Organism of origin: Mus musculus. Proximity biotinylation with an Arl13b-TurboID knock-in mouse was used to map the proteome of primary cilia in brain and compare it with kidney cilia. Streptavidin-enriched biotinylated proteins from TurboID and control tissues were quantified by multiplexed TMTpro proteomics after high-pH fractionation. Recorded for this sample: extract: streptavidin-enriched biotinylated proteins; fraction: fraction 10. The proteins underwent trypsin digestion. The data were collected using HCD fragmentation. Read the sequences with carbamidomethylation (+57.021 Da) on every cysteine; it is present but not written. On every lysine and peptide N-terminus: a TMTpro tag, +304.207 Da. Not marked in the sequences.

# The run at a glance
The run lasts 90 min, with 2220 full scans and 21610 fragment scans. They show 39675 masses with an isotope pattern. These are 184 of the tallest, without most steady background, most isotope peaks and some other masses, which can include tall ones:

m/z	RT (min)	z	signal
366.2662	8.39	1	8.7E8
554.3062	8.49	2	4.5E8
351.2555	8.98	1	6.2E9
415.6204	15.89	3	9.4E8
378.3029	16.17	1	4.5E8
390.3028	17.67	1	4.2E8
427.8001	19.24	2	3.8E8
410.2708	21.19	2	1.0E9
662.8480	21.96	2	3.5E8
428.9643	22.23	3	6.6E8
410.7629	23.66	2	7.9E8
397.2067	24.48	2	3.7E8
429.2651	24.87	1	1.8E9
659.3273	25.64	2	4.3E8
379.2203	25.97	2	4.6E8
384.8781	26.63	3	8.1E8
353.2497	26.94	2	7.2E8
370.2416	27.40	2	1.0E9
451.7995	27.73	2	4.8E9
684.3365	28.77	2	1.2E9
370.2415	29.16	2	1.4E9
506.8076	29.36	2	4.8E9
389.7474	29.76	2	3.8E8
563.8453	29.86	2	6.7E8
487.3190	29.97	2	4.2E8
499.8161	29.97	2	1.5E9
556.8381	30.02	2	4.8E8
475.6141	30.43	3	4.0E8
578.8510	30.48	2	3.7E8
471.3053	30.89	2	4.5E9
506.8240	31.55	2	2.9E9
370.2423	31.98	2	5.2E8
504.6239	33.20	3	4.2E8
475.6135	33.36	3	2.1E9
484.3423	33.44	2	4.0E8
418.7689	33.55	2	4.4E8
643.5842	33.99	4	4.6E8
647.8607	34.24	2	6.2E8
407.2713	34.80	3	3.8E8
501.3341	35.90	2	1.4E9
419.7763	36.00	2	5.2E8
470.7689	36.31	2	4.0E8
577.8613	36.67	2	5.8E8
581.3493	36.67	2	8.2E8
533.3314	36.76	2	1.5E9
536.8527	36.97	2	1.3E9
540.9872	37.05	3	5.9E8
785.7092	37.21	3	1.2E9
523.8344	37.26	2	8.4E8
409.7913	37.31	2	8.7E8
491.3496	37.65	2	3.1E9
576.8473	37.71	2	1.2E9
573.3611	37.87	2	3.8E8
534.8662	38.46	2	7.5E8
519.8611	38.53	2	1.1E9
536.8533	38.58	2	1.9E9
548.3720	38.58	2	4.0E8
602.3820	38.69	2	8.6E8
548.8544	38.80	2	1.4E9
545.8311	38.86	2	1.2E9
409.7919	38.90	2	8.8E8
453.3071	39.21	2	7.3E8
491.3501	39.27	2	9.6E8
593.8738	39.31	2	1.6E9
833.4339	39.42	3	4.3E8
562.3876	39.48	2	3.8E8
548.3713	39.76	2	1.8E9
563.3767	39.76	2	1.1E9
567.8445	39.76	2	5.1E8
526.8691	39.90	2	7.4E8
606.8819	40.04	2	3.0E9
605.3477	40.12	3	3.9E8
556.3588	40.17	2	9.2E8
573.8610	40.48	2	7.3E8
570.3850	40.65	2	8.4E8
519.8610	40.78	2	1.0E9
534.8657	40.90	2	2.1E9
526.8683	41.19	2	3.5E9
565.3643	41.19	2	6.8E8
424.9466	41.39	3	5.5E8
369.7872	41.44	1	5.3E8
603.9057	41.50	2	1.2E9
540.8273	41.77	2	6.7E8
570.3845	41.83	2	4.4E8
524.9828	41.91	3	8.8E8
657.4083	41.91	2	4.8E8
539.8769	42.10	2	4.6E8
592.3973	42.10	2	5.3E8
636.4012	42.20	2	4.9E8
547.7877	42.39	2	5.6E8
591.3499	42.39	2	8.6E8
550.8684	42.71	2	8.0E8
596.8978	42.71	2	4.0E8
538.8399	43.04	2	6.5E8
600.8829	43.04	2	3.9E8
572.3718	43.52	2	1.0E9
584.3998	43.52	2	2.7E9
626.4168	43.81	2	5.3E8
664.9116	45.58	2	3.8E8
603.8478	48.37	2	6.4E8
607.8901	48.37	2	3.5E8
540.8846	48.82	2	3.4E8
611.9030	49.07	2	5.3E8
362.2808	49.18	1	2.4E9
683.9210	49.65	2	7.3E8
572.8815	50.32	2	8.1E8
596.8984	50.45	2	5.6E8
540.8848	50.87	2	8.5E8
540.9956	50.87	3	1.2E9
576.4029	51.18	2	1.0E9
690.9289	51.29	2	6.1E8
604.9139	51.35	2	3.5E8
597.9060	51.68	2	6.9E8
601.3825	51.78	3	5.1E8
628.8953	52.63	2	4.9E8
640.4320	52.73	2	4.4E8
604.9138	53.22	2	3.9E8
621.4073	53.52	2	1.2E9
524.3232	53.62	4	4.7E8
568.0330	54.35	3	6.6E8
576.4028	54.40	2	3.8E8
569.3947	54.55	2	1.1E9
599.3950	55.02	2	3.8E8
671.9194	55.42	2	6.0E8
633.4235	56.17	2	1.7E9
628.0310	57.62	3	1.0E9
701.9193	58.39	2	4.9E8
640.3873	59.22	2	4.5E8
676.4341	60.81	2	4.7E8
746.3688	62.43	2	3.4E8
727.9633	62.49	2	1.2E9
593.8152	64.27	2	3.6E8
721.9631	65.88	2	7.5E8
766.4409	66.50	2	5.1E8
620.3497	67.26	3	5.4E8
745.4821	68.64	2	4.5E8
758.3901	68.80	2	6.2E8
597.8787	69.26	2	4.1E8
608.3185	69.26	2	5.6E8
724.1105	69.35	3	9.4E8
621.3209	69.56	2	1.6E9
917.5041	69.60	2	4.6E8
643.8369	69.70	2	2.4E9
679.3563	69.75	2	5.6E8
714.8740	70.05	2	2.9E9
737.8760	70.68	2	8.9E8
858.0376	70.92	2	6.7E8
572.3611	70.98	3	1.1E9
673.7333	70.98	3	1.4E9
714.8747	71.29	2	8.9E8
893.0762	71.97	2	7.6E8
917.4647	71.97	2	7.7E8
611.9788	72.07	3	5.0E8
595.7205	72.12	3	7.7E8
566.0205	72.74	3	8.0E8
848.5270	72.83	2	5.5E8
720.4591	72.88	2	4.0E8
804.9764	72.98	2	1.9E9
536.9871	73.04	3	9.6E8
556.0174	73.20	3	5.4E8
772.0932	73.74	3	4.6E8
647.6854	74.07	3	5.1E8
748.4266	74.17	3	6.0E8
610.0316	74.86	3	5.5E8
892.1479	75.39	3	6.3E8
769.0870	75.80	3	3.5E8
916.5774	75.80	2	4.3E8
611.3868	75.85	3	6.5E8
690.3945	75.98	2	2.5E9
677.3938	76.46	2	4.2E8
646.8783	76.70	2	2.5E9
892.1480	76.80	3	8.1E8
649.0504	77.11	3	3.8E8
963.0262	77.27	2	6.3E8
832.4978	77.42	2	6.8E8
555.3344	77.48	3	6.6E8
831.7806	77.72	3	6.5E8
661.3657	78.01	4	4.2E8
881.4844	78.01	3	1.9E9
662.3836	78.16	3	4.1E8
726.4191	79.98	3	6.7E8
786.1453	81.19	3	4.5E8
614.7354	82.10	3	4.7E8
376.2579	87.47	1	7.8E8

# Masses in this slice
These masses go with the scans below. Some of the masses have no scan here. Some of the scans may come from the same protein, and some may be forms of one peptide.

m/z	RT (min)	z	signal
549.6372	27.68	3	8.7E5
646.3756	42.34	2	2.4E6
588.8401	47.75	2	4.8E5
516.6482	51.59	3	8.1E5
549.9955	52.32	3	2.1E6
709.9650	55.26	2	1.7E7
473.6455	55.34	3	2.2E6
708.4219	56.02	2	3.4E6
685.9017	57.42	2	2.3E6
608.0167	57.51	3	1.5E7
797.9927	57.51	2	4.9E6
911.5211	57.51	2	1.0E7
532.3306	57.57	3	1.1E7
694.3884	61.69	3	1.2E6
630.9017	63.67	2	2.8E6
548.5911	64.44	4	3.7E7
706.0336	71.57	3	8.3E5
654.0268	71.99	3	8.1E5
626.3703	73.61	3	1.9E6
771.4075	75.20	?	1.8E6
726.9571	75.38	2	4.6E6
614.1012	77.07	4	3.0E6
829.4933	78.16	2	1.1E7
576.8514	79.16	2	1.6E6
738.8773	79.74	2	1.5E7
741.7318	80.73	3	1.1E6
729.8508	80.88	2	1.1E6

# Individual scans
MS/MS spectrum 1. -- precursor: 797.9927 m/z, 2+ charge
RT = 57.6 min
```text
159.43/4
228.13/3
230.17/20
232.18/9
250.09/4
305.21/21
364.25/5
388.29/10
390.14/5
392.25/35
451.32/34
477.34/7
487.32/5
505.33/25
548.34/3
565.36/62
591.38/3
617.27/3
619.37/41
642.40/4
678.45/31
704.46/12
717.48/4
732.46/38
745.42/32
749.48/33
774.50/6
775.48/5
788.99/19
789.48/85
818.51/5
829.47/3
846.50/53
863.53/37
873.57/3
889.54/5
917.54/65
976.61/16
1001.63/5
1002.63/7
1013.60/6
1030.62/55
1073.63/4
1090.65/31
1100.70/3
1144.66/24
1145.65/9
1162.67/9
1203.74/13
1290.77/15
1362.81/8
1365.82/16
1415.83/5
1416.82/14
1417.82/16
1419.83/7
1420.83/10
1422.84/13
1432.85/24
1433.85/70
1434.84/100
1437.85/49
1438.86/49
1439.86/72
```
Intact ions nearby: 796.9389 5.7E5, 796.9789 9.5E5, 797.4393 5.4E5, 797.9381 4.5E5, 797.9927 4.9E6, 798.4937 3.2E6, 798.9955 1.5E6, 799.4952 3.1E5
Peak identities:
451.32: y1
565.36: y2
678.45: y3
749.48: y4
863.53: y5
976.61: y6
1090.65: y7
1203.74: y8
392.25: b1
505.33: b2
619.37: b3
732.46: b4
846.50: b5
917.54: b6
1030.62: b7
1144.66: b8
548.34: y2-NH3
1073.63: y7-NH3
487.32: b2-H2O
829.47: b5-NH3
1013.60: b7-NH3
364.25: a1
477.34: a2
591.38: a3
704.46: a4
818.51: a5
889.54: a6
1002.63: a7
788.99: precursor-H2O++
789.48: precursor-NH3++
228.13: int. IN
305.21: tag ion
ID: SINLNAINK (99%)

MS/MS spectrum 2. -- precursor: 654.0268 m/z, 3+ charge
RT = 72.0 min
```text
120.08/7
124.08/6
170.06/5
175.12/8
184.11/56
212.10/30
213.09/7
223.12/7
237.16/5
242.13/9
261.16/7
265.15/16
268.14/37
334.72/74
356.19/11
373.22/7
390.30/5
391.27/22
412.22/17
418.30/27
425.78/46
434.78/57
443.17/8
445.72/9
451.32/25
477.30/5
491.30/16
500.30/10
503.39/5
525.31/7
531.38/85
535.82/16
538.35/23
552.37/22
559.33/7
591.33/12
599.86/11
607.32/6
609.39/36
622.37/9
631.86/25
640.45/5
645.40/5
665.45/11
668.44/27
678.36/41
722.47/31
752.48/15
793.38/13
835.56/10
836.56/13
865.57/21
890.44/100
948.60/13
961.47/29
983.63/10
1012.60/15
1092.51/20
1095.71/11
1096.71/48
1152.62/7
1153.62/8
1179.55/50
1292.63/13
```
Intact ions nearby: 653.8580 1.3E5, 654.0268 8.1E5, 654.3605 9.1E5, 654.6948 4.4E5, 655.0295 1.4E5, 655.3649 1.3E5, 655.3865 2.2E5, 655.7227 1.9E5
Peak identities:
175.12: y1
373.22: y3
607.32: y5
678.36: y6
793.38: y7
890.44: y8
445.72: y8++
961.47: y9
1092.51: y10
1179.55: y11
1292.63: y12
418.30: b1
531.38: b2
668.44: b3
334.72: b3++
391.27: b4++
434.78: b5++
500.30: b6++
535.82: b7++
356.19: y3-NH3
425.78: b5-H2O++
491.30: b6-H2O++
390.30: a1
503.39: a2
640.45: a3
213.09: int. PD
120.08: imm F
ID: LIHLSMAPDASFPTR (99%)

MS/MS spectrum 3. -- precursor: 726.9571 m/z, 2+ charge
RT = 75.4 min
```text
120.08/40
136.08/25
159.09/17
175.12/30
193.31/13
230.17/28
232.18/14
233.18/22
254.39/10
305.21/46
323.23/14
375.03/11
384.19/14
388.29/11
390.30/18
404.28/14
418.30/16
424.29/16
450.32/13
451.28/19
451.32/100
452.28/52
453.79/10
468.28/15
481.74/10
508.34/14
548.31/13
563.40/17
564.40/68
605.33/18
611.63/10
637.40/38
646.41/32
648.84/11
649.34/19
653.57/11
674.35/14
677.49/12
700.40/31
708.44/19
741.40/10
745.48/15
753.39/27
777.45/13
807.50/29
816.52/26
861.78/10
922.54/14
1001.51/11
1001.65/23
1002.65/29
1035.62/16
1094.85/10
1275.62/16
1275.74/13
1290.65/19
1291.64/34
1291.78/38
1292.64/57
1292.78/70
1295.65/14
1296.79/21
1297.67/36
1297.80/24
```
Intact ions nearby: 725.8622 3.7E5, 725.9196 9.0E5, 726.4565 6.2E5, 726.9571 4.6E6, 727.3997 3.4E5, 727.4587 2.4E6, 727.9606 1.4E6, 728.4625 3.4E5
Peak identities:
451.32: y1
637.40: y2
708.44: y3
807.50: y4
922.54: y5
1035.62: y6
418.30: b1
646.41: b3
745.48: b4
816.52: b5
390.30: a1
159.09: imm W
305.21: tag ion
ID: LLDVAWK (99%)

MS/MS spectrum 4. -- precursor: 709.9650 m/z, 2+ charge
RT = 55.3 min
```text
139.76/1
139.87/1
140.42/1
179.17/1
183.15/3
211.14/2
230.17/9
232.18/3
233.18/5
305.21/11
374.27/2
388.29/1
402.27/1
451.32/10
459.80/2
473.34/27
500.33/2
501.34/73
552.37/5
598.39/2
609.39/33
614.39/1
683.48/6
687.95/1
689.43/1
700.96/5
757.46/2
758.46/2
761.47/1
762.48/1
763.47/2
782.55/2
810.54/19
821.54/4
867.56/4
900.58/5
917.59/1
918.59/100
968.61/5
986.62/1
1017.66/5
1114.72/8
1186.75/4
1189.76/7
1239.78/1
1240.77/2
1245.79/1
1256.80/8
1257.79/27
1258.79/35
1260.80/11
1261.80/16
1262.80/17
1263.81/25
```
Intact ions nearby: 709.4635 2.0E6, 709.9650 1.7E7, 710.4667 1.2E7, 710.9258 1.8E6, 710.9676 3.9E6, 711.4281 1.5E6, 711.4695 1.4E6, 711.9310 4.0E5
Peak identities:
451.32: y1
552.37: y2
609.39: y3
821.54: y5
918.59: y6
459.80: y6++
1017.66: y7
402.27: b1
501.34: b2
598.39: b3
810.54: b5
867.56: b6
968.61: b7
900.58: y6-H2O
500.33: y7-H2O++
374.27: a1
473.34: a2
782.55: a5
700.96: precursor-H2O++
183.15: int. PI-CO
211.14: int. PI
305.21: tag ion
ID: PVPIVGTK (98%)

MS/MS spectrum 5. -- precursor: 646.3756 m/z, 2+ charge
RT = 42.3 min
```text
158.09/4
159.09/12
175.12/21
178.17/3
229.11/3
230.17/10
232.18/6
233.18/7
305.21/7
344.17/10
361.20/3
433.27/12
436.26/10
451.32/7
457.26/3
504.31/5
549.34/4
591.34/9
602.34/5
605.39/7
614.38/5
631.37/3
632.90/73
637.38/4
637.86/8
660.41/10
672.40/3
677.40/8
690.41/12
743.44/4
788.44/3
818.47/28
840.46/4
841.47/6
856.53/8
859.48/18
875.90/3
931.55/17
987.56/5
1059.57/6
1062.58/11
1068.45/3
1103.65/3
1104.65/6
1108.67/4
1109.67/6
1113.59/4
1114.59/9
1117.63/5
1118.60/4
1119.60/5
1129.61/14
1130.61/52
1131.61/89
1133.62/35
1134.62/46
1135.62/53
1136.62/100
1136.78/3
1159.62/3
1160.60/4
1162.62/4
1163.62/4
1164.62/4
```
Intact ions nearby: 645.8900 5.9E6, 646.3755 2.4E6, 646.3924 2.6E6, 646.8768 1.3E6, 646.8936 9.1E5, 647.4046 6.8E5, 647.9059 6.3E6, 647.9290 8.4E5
Peak identities:
175.12: y1
361.20: y2
602.34: y4
788.44: y6
859.48: y7
433.27: b1
504.31: b2
591.34: b3
690.41: b4
818.47: b5
931.55: b6
1117.63: b7
158.09: y1-NH3
344.17: y2-NH3
457.26: y3-NH3
841.47: y7-H2O
672.40: b4-H2O
637.86: precursor-NH3++
159.09: imm W
305.21: tag ion
ID: QASVQLWR (99%)

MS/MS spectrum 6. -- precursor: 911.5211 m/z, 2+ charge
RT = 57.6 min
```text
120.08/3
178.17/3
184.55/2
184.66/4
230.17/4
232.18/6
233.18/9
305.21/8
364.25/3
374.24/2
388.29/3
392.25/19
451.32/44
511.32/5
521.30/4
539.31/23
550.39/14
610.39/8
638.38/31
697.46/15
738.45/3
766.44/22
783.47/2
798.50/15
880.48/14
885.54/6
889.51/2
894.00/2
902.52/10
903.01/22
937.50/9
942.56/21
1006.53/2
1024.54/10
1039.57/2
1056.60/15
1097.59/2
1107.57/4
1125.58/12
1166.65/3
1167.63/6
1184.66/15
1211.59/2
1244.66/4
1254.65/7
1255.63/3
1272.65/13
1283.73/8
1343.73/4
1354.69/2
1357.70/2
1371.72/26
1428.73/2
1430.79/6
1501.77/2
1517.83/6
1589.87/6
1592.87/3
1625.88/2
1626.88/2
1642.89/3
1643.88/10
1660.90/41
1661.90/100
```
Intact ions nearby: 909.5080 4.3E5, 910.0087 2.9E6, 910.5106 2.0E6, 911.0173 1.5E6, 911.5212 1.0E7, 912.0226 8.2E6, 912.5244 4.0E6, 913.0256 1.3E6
Peak identities:
451.32: y1
550.39: y2
697.46: y3
798.50: y4
885.54: y5
942.56: y6
1056.60: y7
1184.66: y8
1283.73: y9
1430.79: y10
392.25: b1
539.31: b2
638.38: b3
766.44: b4
880.48: b5
937.50: b6
1024.54: b7
1125.58: b8
1272.65: b9
1371.72: b10
1039.57: y7-NH3
1166.65: y8-H2O
1167.63: y8-NH3
521.30: b2-H2O
1006.53: b7-H2O
1107.57: b8-H2O
1254.65: b9-H2O
1255.63: b9-NH3
1354.69: b10-NH3
364.25: a1
511.32: a2
610.39: a3
738.45: a4
1097.59: a8
1244.66: a9
1343.73: a10
902.52: precursor-H2O++
903.01: precursor-NH3++
120.08: imm F
305.21: tag ion
ID: SFVQNGSTFVK (99%)

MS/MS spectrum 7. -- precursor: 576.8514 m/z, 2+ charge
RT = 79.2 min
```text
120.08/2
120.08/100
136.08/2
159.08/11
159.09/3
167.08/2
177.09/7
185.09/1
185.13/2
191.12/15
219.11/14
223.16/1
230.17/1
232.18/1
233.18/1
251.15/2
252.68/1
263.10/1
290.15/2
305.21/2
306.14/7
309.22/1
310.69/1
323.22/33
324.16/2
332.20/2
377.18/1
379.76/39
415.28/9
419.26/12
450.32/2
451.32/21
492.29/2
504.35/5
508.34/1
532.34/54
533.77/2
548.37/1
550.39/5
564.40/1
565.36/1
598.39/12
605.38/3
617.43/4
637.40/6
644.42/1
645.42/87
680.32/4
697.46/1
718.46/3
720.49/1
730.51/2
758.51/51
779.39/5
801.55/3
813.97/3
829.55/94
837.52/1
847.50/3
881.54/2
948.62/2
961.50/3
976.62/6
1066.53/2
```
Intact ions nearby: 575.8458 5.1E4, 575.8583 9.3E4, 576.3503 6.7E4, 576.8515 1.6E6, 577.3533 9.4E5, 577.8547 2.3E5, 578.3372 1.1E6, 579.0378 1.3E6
Peak identities:
177.09: y2
324.16: y3
419.26: b1
532.34: b2
645.42: b3
758.51: b4
829.55: b5
976.62: b6
159.08: y2-H2O
306.14: y3-H2O
377.18: y4-H2O
504.35: a2
617.43: a3
730.51: a4
801.55: a5
948.62: a6
185.13: int. LA
191.12: int. AF-CO
219.11: int. AF
290.15: int. AFA
332.20: int. LAF
120.08: imm F
305.21: tag ion
ID: NIILAFAS (99%)

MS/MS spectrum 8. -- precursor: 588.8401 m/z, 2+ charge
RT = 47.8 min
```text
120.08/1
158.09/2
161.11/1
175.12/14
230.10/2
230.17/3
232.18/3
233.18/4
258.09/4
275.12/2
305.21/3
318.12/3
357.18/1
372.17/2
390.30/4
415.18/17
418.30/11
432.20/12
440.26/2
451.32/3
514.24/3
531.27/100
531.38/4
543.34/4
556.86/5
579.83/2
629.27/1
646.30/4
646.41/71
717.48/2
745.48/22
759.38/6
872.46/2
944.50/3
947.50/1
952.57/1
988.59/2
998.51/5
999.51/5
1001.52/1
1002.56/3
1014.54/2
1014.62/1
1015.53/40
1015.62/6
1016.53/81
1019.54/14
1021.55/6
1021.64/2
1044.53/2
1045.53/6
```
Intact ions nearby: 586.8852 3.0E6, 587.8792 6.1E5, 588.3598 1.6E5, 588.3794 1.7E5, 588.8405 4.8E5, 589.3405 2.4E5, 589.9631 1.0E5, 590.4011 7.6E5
Peak identities:
175.12: y1
432.20: y3
531.27: y4
646.30: y5
759.38: y6
418.30: b1
531.38: b2
646.41: b3
745.48: b4
1002.56: b6
158.09: y1-NH3
318.12: y2-NH3
415.18: y3-NH3
514.24: y4-NH3
629.27: y5-NH3
390.30: a1
717.48: a4
579.83: precursor-H2O++
230.10: int. PC-CO
258.09: int. PC
305.21: tag ion
ID: LLDVPCR (98%)

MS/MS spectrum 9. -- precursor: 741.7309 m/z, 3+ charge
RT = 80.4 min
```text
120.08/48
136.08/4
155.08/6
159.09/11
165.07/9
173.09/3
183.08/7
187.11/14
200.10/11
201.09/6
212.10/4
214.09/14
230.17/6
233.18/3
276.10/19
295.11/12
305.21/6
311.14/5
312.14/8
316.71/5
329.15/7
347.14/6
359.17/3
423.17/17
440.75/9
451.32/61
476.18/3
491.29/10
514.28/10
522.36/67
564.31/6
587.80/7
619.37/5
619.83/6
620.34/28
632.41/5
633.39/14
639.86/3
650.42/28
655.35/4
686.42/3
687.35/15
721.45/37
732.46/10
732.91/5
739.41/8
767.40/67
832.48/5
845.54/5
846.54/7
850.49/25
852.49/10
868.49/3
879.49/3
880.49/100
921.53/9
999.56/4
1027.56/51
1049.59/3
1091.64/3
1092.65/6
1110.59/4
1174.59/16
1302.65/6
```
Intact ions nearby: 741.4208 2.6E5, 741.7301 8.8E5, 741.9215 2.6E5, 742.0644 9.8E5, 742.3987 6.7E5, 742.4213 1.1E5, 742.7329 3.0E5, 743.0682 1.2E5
Peak identities:
451.32: y1
522.36: y2
650.42: y3
721.45: y4
850.49: y5
921.53: y6
1049.59: y7
491.29: b1
620.34: b2
767.40: b3
880.49: b4
1027.56: b5
1174.59: b6
1302.65: b7
632.41: y3-H2O
633.39: y3-NH3
832.48: y5-H2O
1110.59: b6-CH4SO
739.41: a3
852.49: a4
999.56: a5
173.09: int. AE-CO
183.08: int. AE-H2O
200.10: int. QA
201.09: int. AE
276.10: int. M(ox)Q
295.11: int. FM(ox)
311.14: int. QAE-H2O
329.15: int. QAE
347.14: int. M(ox)QA
423.17: int. FM(ox)Q
476.18: int. M(ox)QAE
120.08: imm F
159.09: imm W
305.21: tag ion
ID: WEFIFM(ox)QAEAQAK (99%)

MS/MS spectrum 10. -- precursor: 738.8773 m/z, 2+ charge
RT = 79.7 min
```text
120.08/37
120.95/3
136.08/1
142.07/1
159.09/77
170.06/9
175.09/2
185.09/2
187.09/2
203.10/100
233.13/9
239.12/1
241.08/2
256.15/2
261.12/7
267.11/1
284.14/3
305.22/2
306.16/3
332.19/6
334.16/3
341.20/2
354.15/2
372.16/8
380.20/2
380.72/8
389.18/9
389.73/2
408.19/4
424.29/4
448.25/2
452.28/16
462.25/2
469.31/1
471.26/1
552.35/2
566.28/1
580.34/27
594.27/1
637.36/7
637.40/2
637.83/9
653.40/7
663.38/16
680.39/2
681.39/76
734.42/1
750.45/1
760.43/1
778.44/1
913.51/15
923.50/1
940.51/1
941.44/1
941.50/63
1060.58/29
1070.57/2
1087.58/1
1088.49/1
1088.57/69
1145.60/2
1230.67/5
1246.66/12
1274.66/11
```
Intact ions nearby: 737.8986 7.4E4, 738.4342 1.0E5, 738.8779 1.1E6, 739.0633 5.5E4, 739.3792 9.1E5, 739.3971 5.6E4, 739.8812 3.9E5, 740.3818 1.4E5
Peak identities:
203.10: y2
389.18: y3
452.28: b1
580.34: b2
681.39: b3
778.44: b4
941.50: b5
1088.57: b6
1274.66: b7
185.09: y2-H2O
663.38: b3-H2O
760.43: b4-H2O
923.50: b5-H2O
1070.57: b6-H2O
424.29: a1
552.35: a2
653.40: a3
750.45: a4
913.51: a5
1060.58: a6
1246.66: a7
233.13: int. PY-CO
256.15: int. WP-CO
261.12: int. PY
284.14: int. WP
306.16: int. FW-CO
334.16: int. FW
408.19: int. PYF
594.27: int. PYFW
120.08: imm F
136.08: imm Y
159.09: imm W
305.22: tag ion
ID: FQTPYFWPS (99%)

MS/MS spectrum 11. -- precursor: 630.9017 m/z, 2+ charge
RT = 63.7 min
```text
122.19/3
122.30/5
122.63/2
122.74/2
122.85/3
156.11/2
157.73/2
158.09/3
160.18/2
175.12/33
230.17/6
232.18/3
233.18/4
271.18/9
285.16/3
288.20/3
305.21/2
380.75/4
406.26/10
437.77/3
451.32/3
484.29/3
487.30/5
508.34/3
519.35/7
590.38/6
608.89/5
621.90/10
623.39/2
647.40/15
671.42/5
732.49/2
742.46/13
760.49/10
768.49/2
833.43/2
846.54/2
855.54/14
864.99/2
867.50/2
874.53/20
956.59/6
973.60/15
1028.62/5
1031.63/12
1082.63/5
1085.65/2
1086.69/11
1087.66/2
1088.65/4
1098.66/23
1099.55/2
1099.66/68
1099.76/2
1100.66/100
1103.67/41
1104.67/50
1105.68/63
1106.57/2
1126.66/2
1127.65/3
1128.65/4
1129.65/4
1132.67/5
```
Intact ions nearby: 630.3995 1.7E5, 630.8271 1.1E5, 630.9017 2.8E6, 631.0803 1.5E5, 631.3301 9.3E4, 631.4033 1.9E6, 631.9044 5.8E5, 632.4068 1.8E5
Peak identities:
175.12: y1
288.20: y2
671.42: y6
742.46: y7
855.54: y8
406.26: b1
519.35: b2
590.38: b3
647.40: b4
760.49: b5
874.53: b6
973.60: b7
1086.69: b8
158.09: y1-NH3
271.18: y2-NH3
484.29: y4-NH3
732.49: a5
846.54: a6
621.90: precursor-H2O++
285.16: int. GLN
305.21: tag ion
ID: TIAGLNVLR (99%)

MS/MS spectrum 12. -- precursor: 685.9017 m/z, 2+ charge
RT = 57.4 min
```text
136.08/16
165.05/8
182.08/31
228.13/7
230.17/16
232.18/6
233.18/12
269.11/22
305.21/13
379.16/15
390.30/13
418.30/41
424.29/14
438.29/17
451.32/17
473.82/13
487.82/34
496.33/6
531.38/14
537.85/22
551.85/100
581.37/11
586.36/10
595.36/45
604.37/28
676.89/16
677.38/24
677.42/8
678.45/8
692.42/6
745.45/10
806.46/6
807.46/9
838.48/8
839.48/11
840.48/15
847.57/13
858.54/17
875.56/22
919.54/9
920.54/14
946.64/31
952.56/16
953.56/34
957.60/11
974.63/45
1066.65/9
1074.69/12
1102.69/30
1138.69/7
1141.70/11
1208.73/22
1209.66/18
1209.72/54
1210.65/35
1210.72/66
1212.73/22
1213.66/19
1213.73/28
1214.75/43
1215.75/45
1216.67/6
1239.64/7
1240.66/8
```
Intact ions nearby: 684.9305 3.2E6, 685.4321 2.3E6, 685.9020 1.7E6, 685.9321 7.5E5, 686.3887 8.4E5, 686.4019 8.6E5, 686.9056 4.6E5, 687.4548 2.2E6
Peak identities:
182.08: y1
269.11: y2
875.56: b5
438.29: b5++
974.63: b6
487.82: b6++
1102.69: b7
551.85: b7++
595.36: b8++
379.16: y3-H2O
745.45: b4-NH3
858.54: b5-NH3
957.60: b6-NH3
586.36: b8-H2O++
847.57: a5
946.64: a6
1074.69: a7
676.89: precursor-H2O++
136.08: imm Y
305.21: tag ion
ID: RLTSLVQSY (85%)

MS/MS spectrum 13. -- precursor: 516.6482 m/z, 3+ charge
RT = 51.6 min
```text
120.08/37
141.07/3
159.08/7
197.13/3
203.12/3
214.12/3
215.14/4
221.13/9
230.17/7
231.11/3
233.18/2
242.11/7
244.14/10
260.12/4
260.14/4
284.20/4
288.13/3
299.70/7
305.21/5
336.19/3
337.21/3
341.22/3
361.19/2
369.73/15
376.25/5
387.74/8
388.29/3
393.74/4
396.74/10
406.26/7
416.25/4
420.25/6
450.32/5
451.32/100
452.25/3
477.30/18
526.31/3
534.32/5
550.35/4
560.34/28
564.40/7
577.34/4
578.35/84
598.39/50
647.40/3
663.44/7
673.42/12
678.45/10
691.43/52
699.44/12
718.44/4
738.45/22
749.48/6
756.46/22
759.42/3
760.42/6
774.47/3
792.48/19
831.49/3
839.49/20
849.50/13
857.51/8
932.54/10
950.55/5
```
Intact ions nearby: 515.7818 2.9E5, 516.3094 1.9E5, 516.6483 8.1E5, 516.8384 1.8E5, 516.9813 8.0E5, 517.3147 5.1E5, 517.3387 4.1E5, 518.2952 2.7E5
Peak identities:
451.32: y1
598.39: y2
299.70: y2++
699.44: y3
756.46: y4
857.51: y5
406.26: b1
477.30: b2
578.35: b3
691.43: b4
792.48: b5
849.50: b6
950.55: b7
341.22: y3-H2O++
738.45: y4-H2O
369.73: y4-H2O++
839.49: y5-H2O
420.25: y5-H2O++
560.34: b3-H2O
673.42: b4-H2O
774.47: b5-H2O
831.49: b6-H2O
932.54: b7-H2O
550.35: a3
663.44: a4
141.07: int. TG-H2O
159.08: int. TG
197.13: int. TI-H2O
215.14: int. TI
242.11: int. TGT-H2O
260.12: int. TGT
120.08: imm F
305.21: tag ion
ID: TATITGTFK (99%)

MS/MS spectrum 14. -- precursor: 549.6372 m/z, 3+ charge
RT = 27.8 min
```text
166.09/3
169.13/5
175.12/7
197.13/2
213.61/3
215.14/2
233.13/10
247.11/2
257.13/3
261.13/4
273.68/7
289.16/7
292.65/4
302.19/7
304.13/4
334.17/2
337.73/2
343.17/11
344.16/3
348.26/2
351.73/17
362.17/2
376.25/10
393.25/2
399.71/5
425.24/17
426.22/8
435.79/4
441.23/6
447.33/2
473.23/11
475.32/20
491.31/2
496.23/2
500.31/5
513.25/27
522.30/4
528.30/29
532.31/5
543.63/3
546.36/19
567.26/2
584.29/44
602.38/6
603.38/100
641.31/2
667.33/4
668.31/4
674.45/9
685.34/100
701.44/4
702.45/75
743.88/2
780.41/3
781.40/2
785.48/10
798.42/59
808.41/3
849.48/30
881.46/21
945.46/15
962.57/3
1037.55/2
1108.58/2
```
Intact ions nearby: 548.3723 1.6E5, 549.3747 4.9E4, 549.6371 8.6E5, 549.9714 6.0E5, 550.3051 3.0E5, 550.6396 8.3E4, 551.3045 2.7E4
Peak identities:
175.12: y1
289.16: y2
426.22: y3
213.61: y3++
513.25: y4
257.13: y4++
584.29: y5
292.65: y5++
685.34: y6
343.17: y6++
798.42: y7
399.71: y7++
945.46: y8
473.23: y8++
376.25: b1
475.32: b2
546.36: b3
603.38: b4
702.45: b5
849.48: b6
962.57: b7
496.23: y4-NH3
567.26: y5-NH3
667.33: y6-H2O
668.31: y6-NH3
334.17: y6-H2O++
780.41: y7-H2O
781.40: y7-NH3
881.46: y8-CH4SO
441.23: y8-CH4SO++
1037.55: y10-CH4SO
1108.58: y11-CH4SO
785.48: b6-CH4SO
348.26: a1
447.33: a2
674.45: a5
528.30: precursor-CH4SO+++
543.63: precursor-H2O+++
197.13: int. IT-H2O
215.14: int. IT
233.13: int. M(ox)I-CO
247.11: int. VM(ox)
261.13: int. M(ox)I
304.13: int. GVM(ox)
344.16: int. M(ox)IT-H2O
362.17: int. M(ox)IT
ID: AVAGVM(ox)ITASHNR (99%)

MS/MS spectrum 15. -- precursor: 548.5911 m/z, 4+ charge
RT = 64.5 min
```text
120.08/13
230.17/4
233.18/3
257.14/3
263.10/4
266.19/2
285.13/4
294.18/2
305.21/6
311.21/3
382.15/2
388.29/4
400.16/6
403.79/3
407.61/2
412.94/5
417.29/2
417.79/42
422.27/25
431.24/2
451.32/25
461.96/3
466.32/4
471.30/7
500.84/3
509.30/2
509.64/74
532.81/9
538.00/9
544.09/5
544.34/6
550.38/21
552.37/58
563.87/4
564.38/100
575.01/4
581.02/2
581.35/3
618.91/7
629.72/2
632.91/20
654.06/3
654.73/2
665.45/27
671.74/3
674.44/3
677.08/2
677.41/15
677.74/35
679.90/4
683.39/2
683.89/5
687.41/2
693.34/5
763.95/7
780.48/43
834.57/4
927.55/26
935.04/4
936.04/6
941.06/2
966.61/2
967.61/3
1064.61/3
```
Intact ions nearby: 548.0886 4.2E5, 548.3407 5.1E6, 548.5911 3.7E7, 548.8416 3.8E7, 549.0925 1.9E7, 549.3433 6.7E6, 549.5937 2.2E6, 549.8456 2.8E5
Peak identities:
451.32: y1
552.37: y2
665.45: y3
780.48: y4
927.55: y5
1064.61: y6
532.81: y6++
834.57: b2
417.79: b2++
466.32: b3++
564.38: b5++
632.91: b6++
422.27: b6+++
471.30: b7+++
763.95: b8++
509.64: b8+++
581.02: b10+++
544.09: precursor-H2O++++
544.34: precursor-NH3++++
257.14: int. HF-CO
263.10: int. FD
285.13: int. HF
294.18: int. PPV
400.16: int. HFD
431.24: int. PPVH
693.34: int. PPVHFD
120.08: imm F
305.21: tag ion
581.35: b10+++ M+1
ID: PKPPVHFDITK (99%)

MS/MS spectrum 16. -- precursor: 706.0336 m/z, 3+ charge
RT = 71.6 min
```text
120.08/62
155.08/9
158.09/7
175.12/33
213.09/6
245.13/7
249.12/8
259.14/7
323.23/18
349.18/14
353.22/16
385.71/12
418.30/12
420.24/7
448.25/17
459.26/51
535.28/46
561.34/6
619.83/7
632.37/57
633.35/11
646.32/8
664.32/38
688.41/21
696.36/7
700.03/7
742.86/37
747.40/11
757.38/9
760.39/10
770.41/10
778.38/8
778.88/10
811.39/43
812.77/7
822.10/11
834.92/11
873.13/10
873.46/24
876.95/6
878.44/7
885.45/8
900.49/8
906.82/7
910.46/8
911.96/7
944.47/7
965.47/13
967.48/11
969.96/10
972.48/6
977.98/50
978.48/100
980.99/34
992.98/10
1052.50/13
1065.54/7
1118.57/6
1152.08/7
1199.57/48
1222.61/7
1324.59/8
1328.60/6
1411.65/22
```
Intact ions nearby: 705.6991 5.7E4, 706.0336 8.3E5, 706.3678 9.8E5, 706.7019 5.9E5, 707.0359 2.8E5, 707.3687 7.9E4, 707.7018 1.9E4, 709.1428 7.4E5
Peak identities:
175.12: y1
448.25: y4
561.34: y5
632.37: y6
747.40: y7
878.44: y8
965.47: y9
1052.50: y10
1199.57: y11
1411.65: y13
418.30: b1
353.22: b3++
459.26: b5++
619.83: b8++
742.86: b10++
778.38: b11++
834.92: b12++
885.45: b13++
158.09: y1-NH3
259.14: y2-NH3
688.41: b3-NH3
900.49: b5-NH3
911.96: b14-H2O++
700.03: precursor-H2O+++
213.09: int. PD
120.08: imm F
778.88: b11++ M+1
ID: LMRPDFSSMDALTATR (99%)

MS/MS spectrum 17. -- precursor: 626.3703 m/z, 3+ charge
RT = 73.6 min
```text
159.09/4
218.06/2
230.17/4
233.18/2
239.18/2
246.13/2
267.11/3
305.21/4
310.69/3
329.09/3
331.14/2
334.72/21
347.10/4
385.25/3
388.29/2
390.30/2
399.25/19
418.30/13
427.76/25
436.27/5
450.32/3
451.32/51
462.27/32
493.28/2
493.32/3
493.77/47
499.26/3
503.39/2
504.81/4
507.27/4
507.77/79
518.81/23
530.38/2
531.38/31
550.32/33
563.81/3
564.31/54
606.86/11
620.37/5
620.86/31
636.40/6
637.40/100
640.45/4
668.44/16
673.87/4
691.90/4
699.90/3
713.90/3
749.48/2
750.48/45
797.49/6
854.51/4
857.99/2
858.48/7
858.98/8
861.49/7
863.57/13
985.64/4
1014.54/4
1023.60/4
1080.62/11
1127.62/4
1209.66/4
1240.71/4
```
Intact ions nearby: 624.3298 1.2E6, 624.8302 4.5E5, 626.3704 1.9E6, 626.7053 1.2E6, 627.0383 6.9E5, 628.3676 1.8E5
Peak identities:
451.32: y1
637.40: y2
750.48: y3
863.57: y4
1023.60: y5
1080.62: y6
1209.66: y7
673.87: y8++
418.30: b1
531.38: b2
668.44: b3
334.72: b3++
797.49: b4
399.25: b4++
854.51: b5
427.76: b5++
1014.54: b6
507.77: b6++
1127.62: b7
564.31: b7++
1240.71: b8
620.86: b8++
713.90: b9++
310.69: y2-NH3++
390.30: a1
503.39: a2
640.45: a3
620.37: precursor-H2O+++
218.06: int. GC
267.11: int. HE
329.09: int. EGC-H2O
331.14: int. GCL
347.10: int. EGC
159.09: imm W
305.21: tag ion
ID: LIHEGCLLWK (99%)

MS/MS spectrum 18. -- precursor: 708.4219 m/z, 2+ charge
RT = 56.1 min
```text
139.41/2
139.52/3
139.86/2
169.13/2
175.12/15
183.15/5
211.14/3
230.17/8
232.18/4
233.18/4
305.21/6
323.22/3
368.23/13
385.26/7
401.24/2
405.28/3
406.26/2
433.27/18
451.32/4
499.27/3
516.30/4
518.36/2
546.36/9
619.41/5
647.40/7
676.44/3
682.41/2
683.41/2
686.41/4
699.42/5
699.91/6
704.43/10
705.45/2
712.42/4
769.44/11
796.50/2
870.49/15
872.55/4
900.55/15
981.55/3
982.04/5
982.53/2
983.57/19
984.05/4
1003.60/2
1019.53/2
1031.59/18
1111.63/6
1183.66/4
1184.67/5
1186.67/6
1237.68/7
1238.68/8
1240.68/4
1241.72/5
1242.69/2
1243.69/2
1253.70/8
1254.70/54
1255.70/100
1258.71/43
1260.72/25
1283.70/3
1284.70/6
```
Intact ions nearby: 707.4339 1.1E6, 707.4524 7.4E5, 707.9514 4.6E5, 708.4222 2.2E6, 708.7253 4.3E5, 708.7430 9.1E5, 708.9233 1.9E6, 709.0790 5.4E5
Peak identities:
175.12: y1
385.26: y3
516.30: y4
712.42: y6
769.44: y7
870.49: y8
983.57: y9
433.27: b1
546.36: b2
647.40: b3
704.43: b4
900.55: b6
1031.59: b7
1241.72: b9
368.23: y3-NH3
499.27: y4-NH3
686.41: b4-H2O
405.28: a1
518.36: a2
619.41: a3
872.55: a6
1003.60: a7
699.42: precursor-H2O++
699.91: precursor-NH3++
305.21: tag ion
ID: QLTGPVMPIR (99%)

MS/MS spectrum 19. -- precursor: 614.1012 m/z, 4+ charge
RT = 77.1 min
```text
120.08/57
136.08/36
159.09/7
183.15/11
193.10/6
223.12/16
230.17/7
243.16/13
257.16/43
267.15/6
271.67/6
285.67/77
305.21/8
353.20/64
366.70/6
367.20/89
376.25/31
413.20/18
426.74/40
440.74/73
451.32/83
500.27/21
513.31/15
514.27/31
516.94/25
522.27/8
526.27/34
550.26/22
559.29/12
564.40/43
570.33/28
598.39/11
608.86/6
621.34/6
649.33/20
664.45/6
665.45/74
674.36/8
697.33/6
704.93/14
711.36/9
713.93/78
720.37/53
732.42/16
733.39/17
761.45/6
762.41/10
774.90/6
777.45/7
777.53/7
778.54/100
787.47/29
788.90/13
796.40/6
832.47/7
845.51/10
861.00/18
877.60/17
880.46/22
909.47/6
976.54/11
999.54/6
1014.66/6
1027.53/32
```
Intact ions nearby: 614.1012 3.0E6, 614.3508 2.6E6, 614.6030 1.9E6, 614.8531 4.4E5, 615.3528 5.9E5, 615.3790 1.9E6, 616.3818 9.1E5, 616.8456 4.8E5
Peak identities:
451.32: y1
564.40: y2
665.45: y3
778.54: y4
877.60: y5
1014.66: y6
608.86: y8++
713.93: y10++
787.47: y11++
861.00: y12++
376.25: b1
513.31: b2
257.16: b2++
570.33: b3
285.67: b3++
733.39: b4
367.20: b4++
880.46: b5
440.74: b5++
1027.53: b6
514.27: b6++
720.37: b10++
788.90: b11++
526.27: b11+++
559.29: b12+++
704.93: y10-H2O++
711.36: b10-H2O++
999.54: a6
413.20: int. PISD
550.26: int. PISDH
649.33: int. PISDHV
120.08: imm F
136.08: imm Y
305.21: tag ion
ID: AHGYFFPISDHVLTLK (99%)

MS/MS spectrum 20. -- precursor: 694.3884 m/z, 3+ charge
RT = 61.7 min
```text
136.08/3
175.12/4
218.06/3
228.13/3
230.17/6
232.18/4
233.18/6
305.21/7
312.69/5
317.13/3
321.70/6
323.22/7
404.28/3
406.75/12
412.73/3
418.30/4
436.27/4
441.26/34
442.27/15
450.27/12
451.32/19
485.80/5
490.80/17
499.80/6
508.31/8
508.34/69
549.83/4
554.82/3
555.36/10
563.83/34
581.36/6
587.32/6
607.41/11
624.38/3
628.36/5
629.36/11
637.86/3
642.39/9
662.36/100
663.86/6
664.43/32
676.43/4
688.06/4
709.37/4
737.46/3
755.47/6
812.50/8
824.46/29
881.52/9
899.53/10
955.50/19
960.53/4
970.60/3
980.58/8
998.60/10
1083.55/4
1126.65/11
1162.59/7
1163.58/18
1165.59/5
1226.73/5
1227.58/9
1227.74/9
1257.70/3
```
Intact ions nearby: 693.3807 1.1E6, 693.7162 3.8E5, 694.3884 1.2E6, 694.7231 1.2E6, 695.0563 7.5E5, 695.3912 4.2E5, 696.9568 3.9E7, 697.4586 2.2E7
Peak identities:
451.32: y1
508.34: y2
607.41: y3
664.43: y4
824.46: y5
412.73: y5++
955.50: y6
1083.55: y7
442.27: b1
555.36: b2
642.39: b3
321.70: b3++
755.47: b4
812.50: b5
406.75: b5++
899.53: b6
450.27: b6++
998.60: b7
499.80: b7++
1126.65: b8
563.83: b8++
1257.70: b9
629.36: b9++
709.37: b10++
624.38: b3-H2O
312.69: b3-H2O++
737.46: b4-H2O
881.52: b6-H2O
441.26: b6-H2O++
980.58: b7-H2O
490.80: b7-H2O++
554.82: b8-H2O++
970.60: a7
218.06: int. CG
228.13: int. VQ
317.13: int. CGV
305.21: tag ion
ID: HLSLGSVQMCGVGK (99%)

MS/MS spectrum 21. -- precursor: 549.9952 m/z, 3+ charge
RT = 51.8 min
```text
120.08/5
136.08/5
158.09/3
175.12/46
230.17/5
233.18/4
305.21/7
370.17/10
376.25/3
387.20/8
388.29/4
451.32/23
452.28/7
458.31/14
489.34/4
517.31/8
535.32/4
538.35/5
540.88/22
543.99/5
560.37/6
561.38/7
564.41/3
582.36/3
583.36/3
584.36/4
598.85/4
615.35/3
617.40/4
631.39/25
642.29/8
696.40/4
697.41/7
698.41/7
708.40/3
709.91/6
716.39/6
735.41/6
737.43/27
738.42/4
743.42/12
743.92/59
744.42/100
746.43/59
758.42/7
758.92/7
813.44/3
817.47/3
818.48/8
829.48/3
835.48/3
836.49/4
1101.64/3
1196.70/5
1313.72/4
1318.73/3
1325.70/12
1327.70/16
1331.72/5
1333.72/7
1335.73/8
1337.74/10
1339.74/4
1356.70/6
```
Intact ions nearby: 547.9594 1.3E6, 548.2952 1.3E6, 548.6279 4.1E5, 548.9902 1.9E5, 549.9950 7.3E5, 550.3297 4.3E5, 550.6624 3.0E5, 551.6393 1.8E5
Peak identities:
175.12: y1
387.20: y3
1196.70: y7
598.85: y7++
452.28: b1
615.35: b2
716.39: b3
829.48: b4
631.39: b5++
737.43: b7++
158.09: y1-NH3
370.17: y3-NH3
543.99: precursor-H2O+++
120.08: imm F
136.08: imm Y
305.21: tag ion
ID: FYTLKPDR (99%)

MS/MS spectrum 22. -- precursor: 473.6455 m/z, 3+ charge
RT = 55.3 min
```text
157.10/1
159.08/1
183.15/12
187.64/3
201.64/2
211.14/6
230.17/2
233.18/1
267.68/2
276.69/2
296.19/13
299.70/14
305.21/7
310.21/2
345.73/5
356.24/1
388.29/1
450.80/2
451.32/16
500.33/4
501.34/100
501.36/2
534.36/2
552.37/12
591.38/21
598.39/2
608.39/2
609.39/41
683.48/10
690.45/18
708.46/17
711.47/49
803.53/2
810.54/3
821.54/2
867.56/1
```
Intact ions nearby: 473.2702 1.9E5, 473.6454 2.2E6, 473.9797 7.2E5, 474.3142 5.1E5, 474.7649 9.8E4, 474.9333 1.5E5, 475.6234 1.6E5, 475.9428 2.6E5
The same neutral mass as scan 4, in a different charge state and at about the same time. Recurring here: that scan's b2, b3, b5, b6, y1, y2, y3 and y5.
Peak identities:
451.32: y1
552.37: y2
276.69: y2++
609.39: y3
708.46: y4
821.54: y5
501.34: b2
598.39: b3
711.47: b4
810.54: b5
867.56: b6
534.36: y2-H2O
267.68: y2-H2O++
591.38: y3-H2O
296.19: y3-H2O++
690.45: y4-H2O
345.73: y4-H2O++
803.53: y5-H2O
450.80: y6-H2O++
500.33: y7-H2O++
683.48: a4
157.10: int. VG
159.08: int. GT
183.15: int. PI-CO
211.14: int. PI
310.21: int. VPI
305.21: tag ion
ID: PVPIVGTK (99%)

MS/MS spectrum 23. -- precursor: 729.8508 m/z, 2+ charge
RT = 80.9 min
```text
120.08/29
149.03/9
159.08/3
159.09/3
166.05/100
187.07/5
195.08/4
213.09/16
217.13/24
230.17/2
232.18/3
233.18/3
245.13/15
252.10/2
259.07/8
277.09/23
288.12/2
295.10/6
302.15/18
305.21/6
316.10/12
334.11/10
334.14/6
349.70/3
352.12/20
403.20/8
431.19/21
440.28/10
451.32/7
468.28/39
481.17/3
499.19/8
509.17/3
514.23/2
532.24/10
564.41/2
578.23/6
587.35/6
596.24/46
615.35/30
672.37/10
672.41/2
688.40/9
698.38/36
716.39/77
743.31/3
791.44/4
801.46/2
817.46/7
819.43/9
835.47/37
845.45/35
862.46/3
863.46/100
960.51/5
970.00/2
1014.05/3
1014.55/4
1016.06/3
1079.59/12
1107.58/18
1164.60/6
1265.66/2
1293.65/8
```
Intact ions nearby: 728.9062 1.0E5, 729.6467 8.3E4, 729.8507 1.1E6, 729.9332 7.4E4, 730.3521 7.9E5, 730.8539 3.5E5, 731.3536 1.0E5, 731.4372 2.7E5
Peak identities:
166.05: y1
295.10: y2
352.12: y3
499.19: y4
596.24: y5
743.31: y6
468.28: b1
615.35: b2
716.39: b3
863.46: b4
960.51: b5
1107.58: b6
1164.60: b7
1293.65: b8
277.09: y2-H2O
288.12: y3-CH4SO
334.11: y3-H2O
481.17: y4-H2O
532.24: y5-CH4SO
578.23: y5-H2O
698.38: b3-H2O
845.45: b4-H2O
440.28: a1
587.35: a2
688.40: a3
835.47: a4
1079.59: a6
1265.66: a8
159.08: int. GE-CO
187.07: int. GE
217.13: int. FP-CO
245.13: int. FP
302.15: int. PFG
334.14: int. FGE
431.19: int. PFGE
120.08: imm F
305.21: tag ion
ID: YFTFPFGEM(ox) (99%)

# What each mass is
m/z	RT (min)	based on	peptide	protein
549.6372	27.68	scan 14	AVAGVM(ox)ITASHNR	Pgm2l1
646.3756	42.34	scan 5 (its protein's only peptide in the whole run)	QASVQLWR	Trappc12 (rests on one peptide)
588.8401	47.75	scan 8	LLDVPCR	Agl
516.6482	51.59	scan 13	TATITGTFK	Adgrb1
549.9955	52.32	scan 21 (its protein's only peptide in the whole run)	FYTLKPDR	Nmral1 (rests on one peptide)
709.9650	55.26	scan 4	PVPIVGTK	Sccpdh
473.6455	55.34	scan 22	PVPIVGTK	Sccpdh
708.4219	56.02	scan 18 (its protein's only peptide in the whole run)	QLTGPVMPIR	Rpl13 (rests on one peptide)
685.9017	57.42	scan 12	RLTSLVQSY	Rgs7
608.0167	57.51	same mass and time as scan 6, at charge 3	SFVQNGSTFVK	Agl
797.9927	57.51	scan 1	SINLNAINK	Aldoa
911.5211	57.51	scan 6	SFVQNGSTFVK	Agl
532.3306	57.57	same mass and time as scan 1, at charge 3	SINLNAINK	Aldoa
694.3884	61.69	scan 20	HLSLGSVQMCGVGK	Agl
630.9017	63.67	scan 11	TIAGLNVLR	Hspa8
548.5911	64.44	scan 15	PKPPVHFDITK	Arhgap35
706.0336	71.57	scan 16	LMRPDFSSMDALTATR	Arhgap35
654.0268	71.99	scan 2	LIHLSMAPDASFPTR	Adgrb1
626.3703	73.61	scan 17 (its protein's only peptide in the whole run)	LIHEGCLLWK	Arhgef2 (rests on one peptide)
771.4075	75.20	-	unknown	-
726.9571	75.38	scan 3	LLDVAWK	Agl
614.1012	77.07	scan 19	AHGYFFPISDHVLTLK	Rgs7
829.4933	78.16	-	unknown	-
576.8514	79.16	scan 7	NIILAFAS	Agl
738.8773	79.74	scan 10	FQTPYFWPS	Rgs7
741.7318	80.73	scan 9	WEFIFM(ox)QAEAQAK	Rgs7
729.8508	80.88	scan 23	YFTFPFGEM(ox)	Agl

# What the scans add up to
- Scans 2 and 13: 2 peptides of Adhesion G protein-coupled receptor B1 (Adgrb1, Q3UHD1). These scans cover residues 1246-1254 and 1375-1389 of its 1582 residues.
- Scans 3, 6, 7, 8, 20 and 23: 6 peptides of Glycogen debranching enzyme (Agl, F8VPN4). These scans cover residues 429-437, 1018-1024, 1028-1052, 1063-1069 and 1122-1129 of its 1532 residues.
- Scans 9, 10, 12 and 19: 4 peptides of Regulator of G-protein signaling 7 (Rgs7, O54829). These scans cover residues 87-102, 110-118, 164-176 and 461-469 of its 469 residues.
- Scans 15 and 16: 2 peptides of Rho GTPase-activating protein 35 (Arhgap35, Q91YM2). These scans cover residues 1044-1054 and 1404-1419 of its 1499 residues.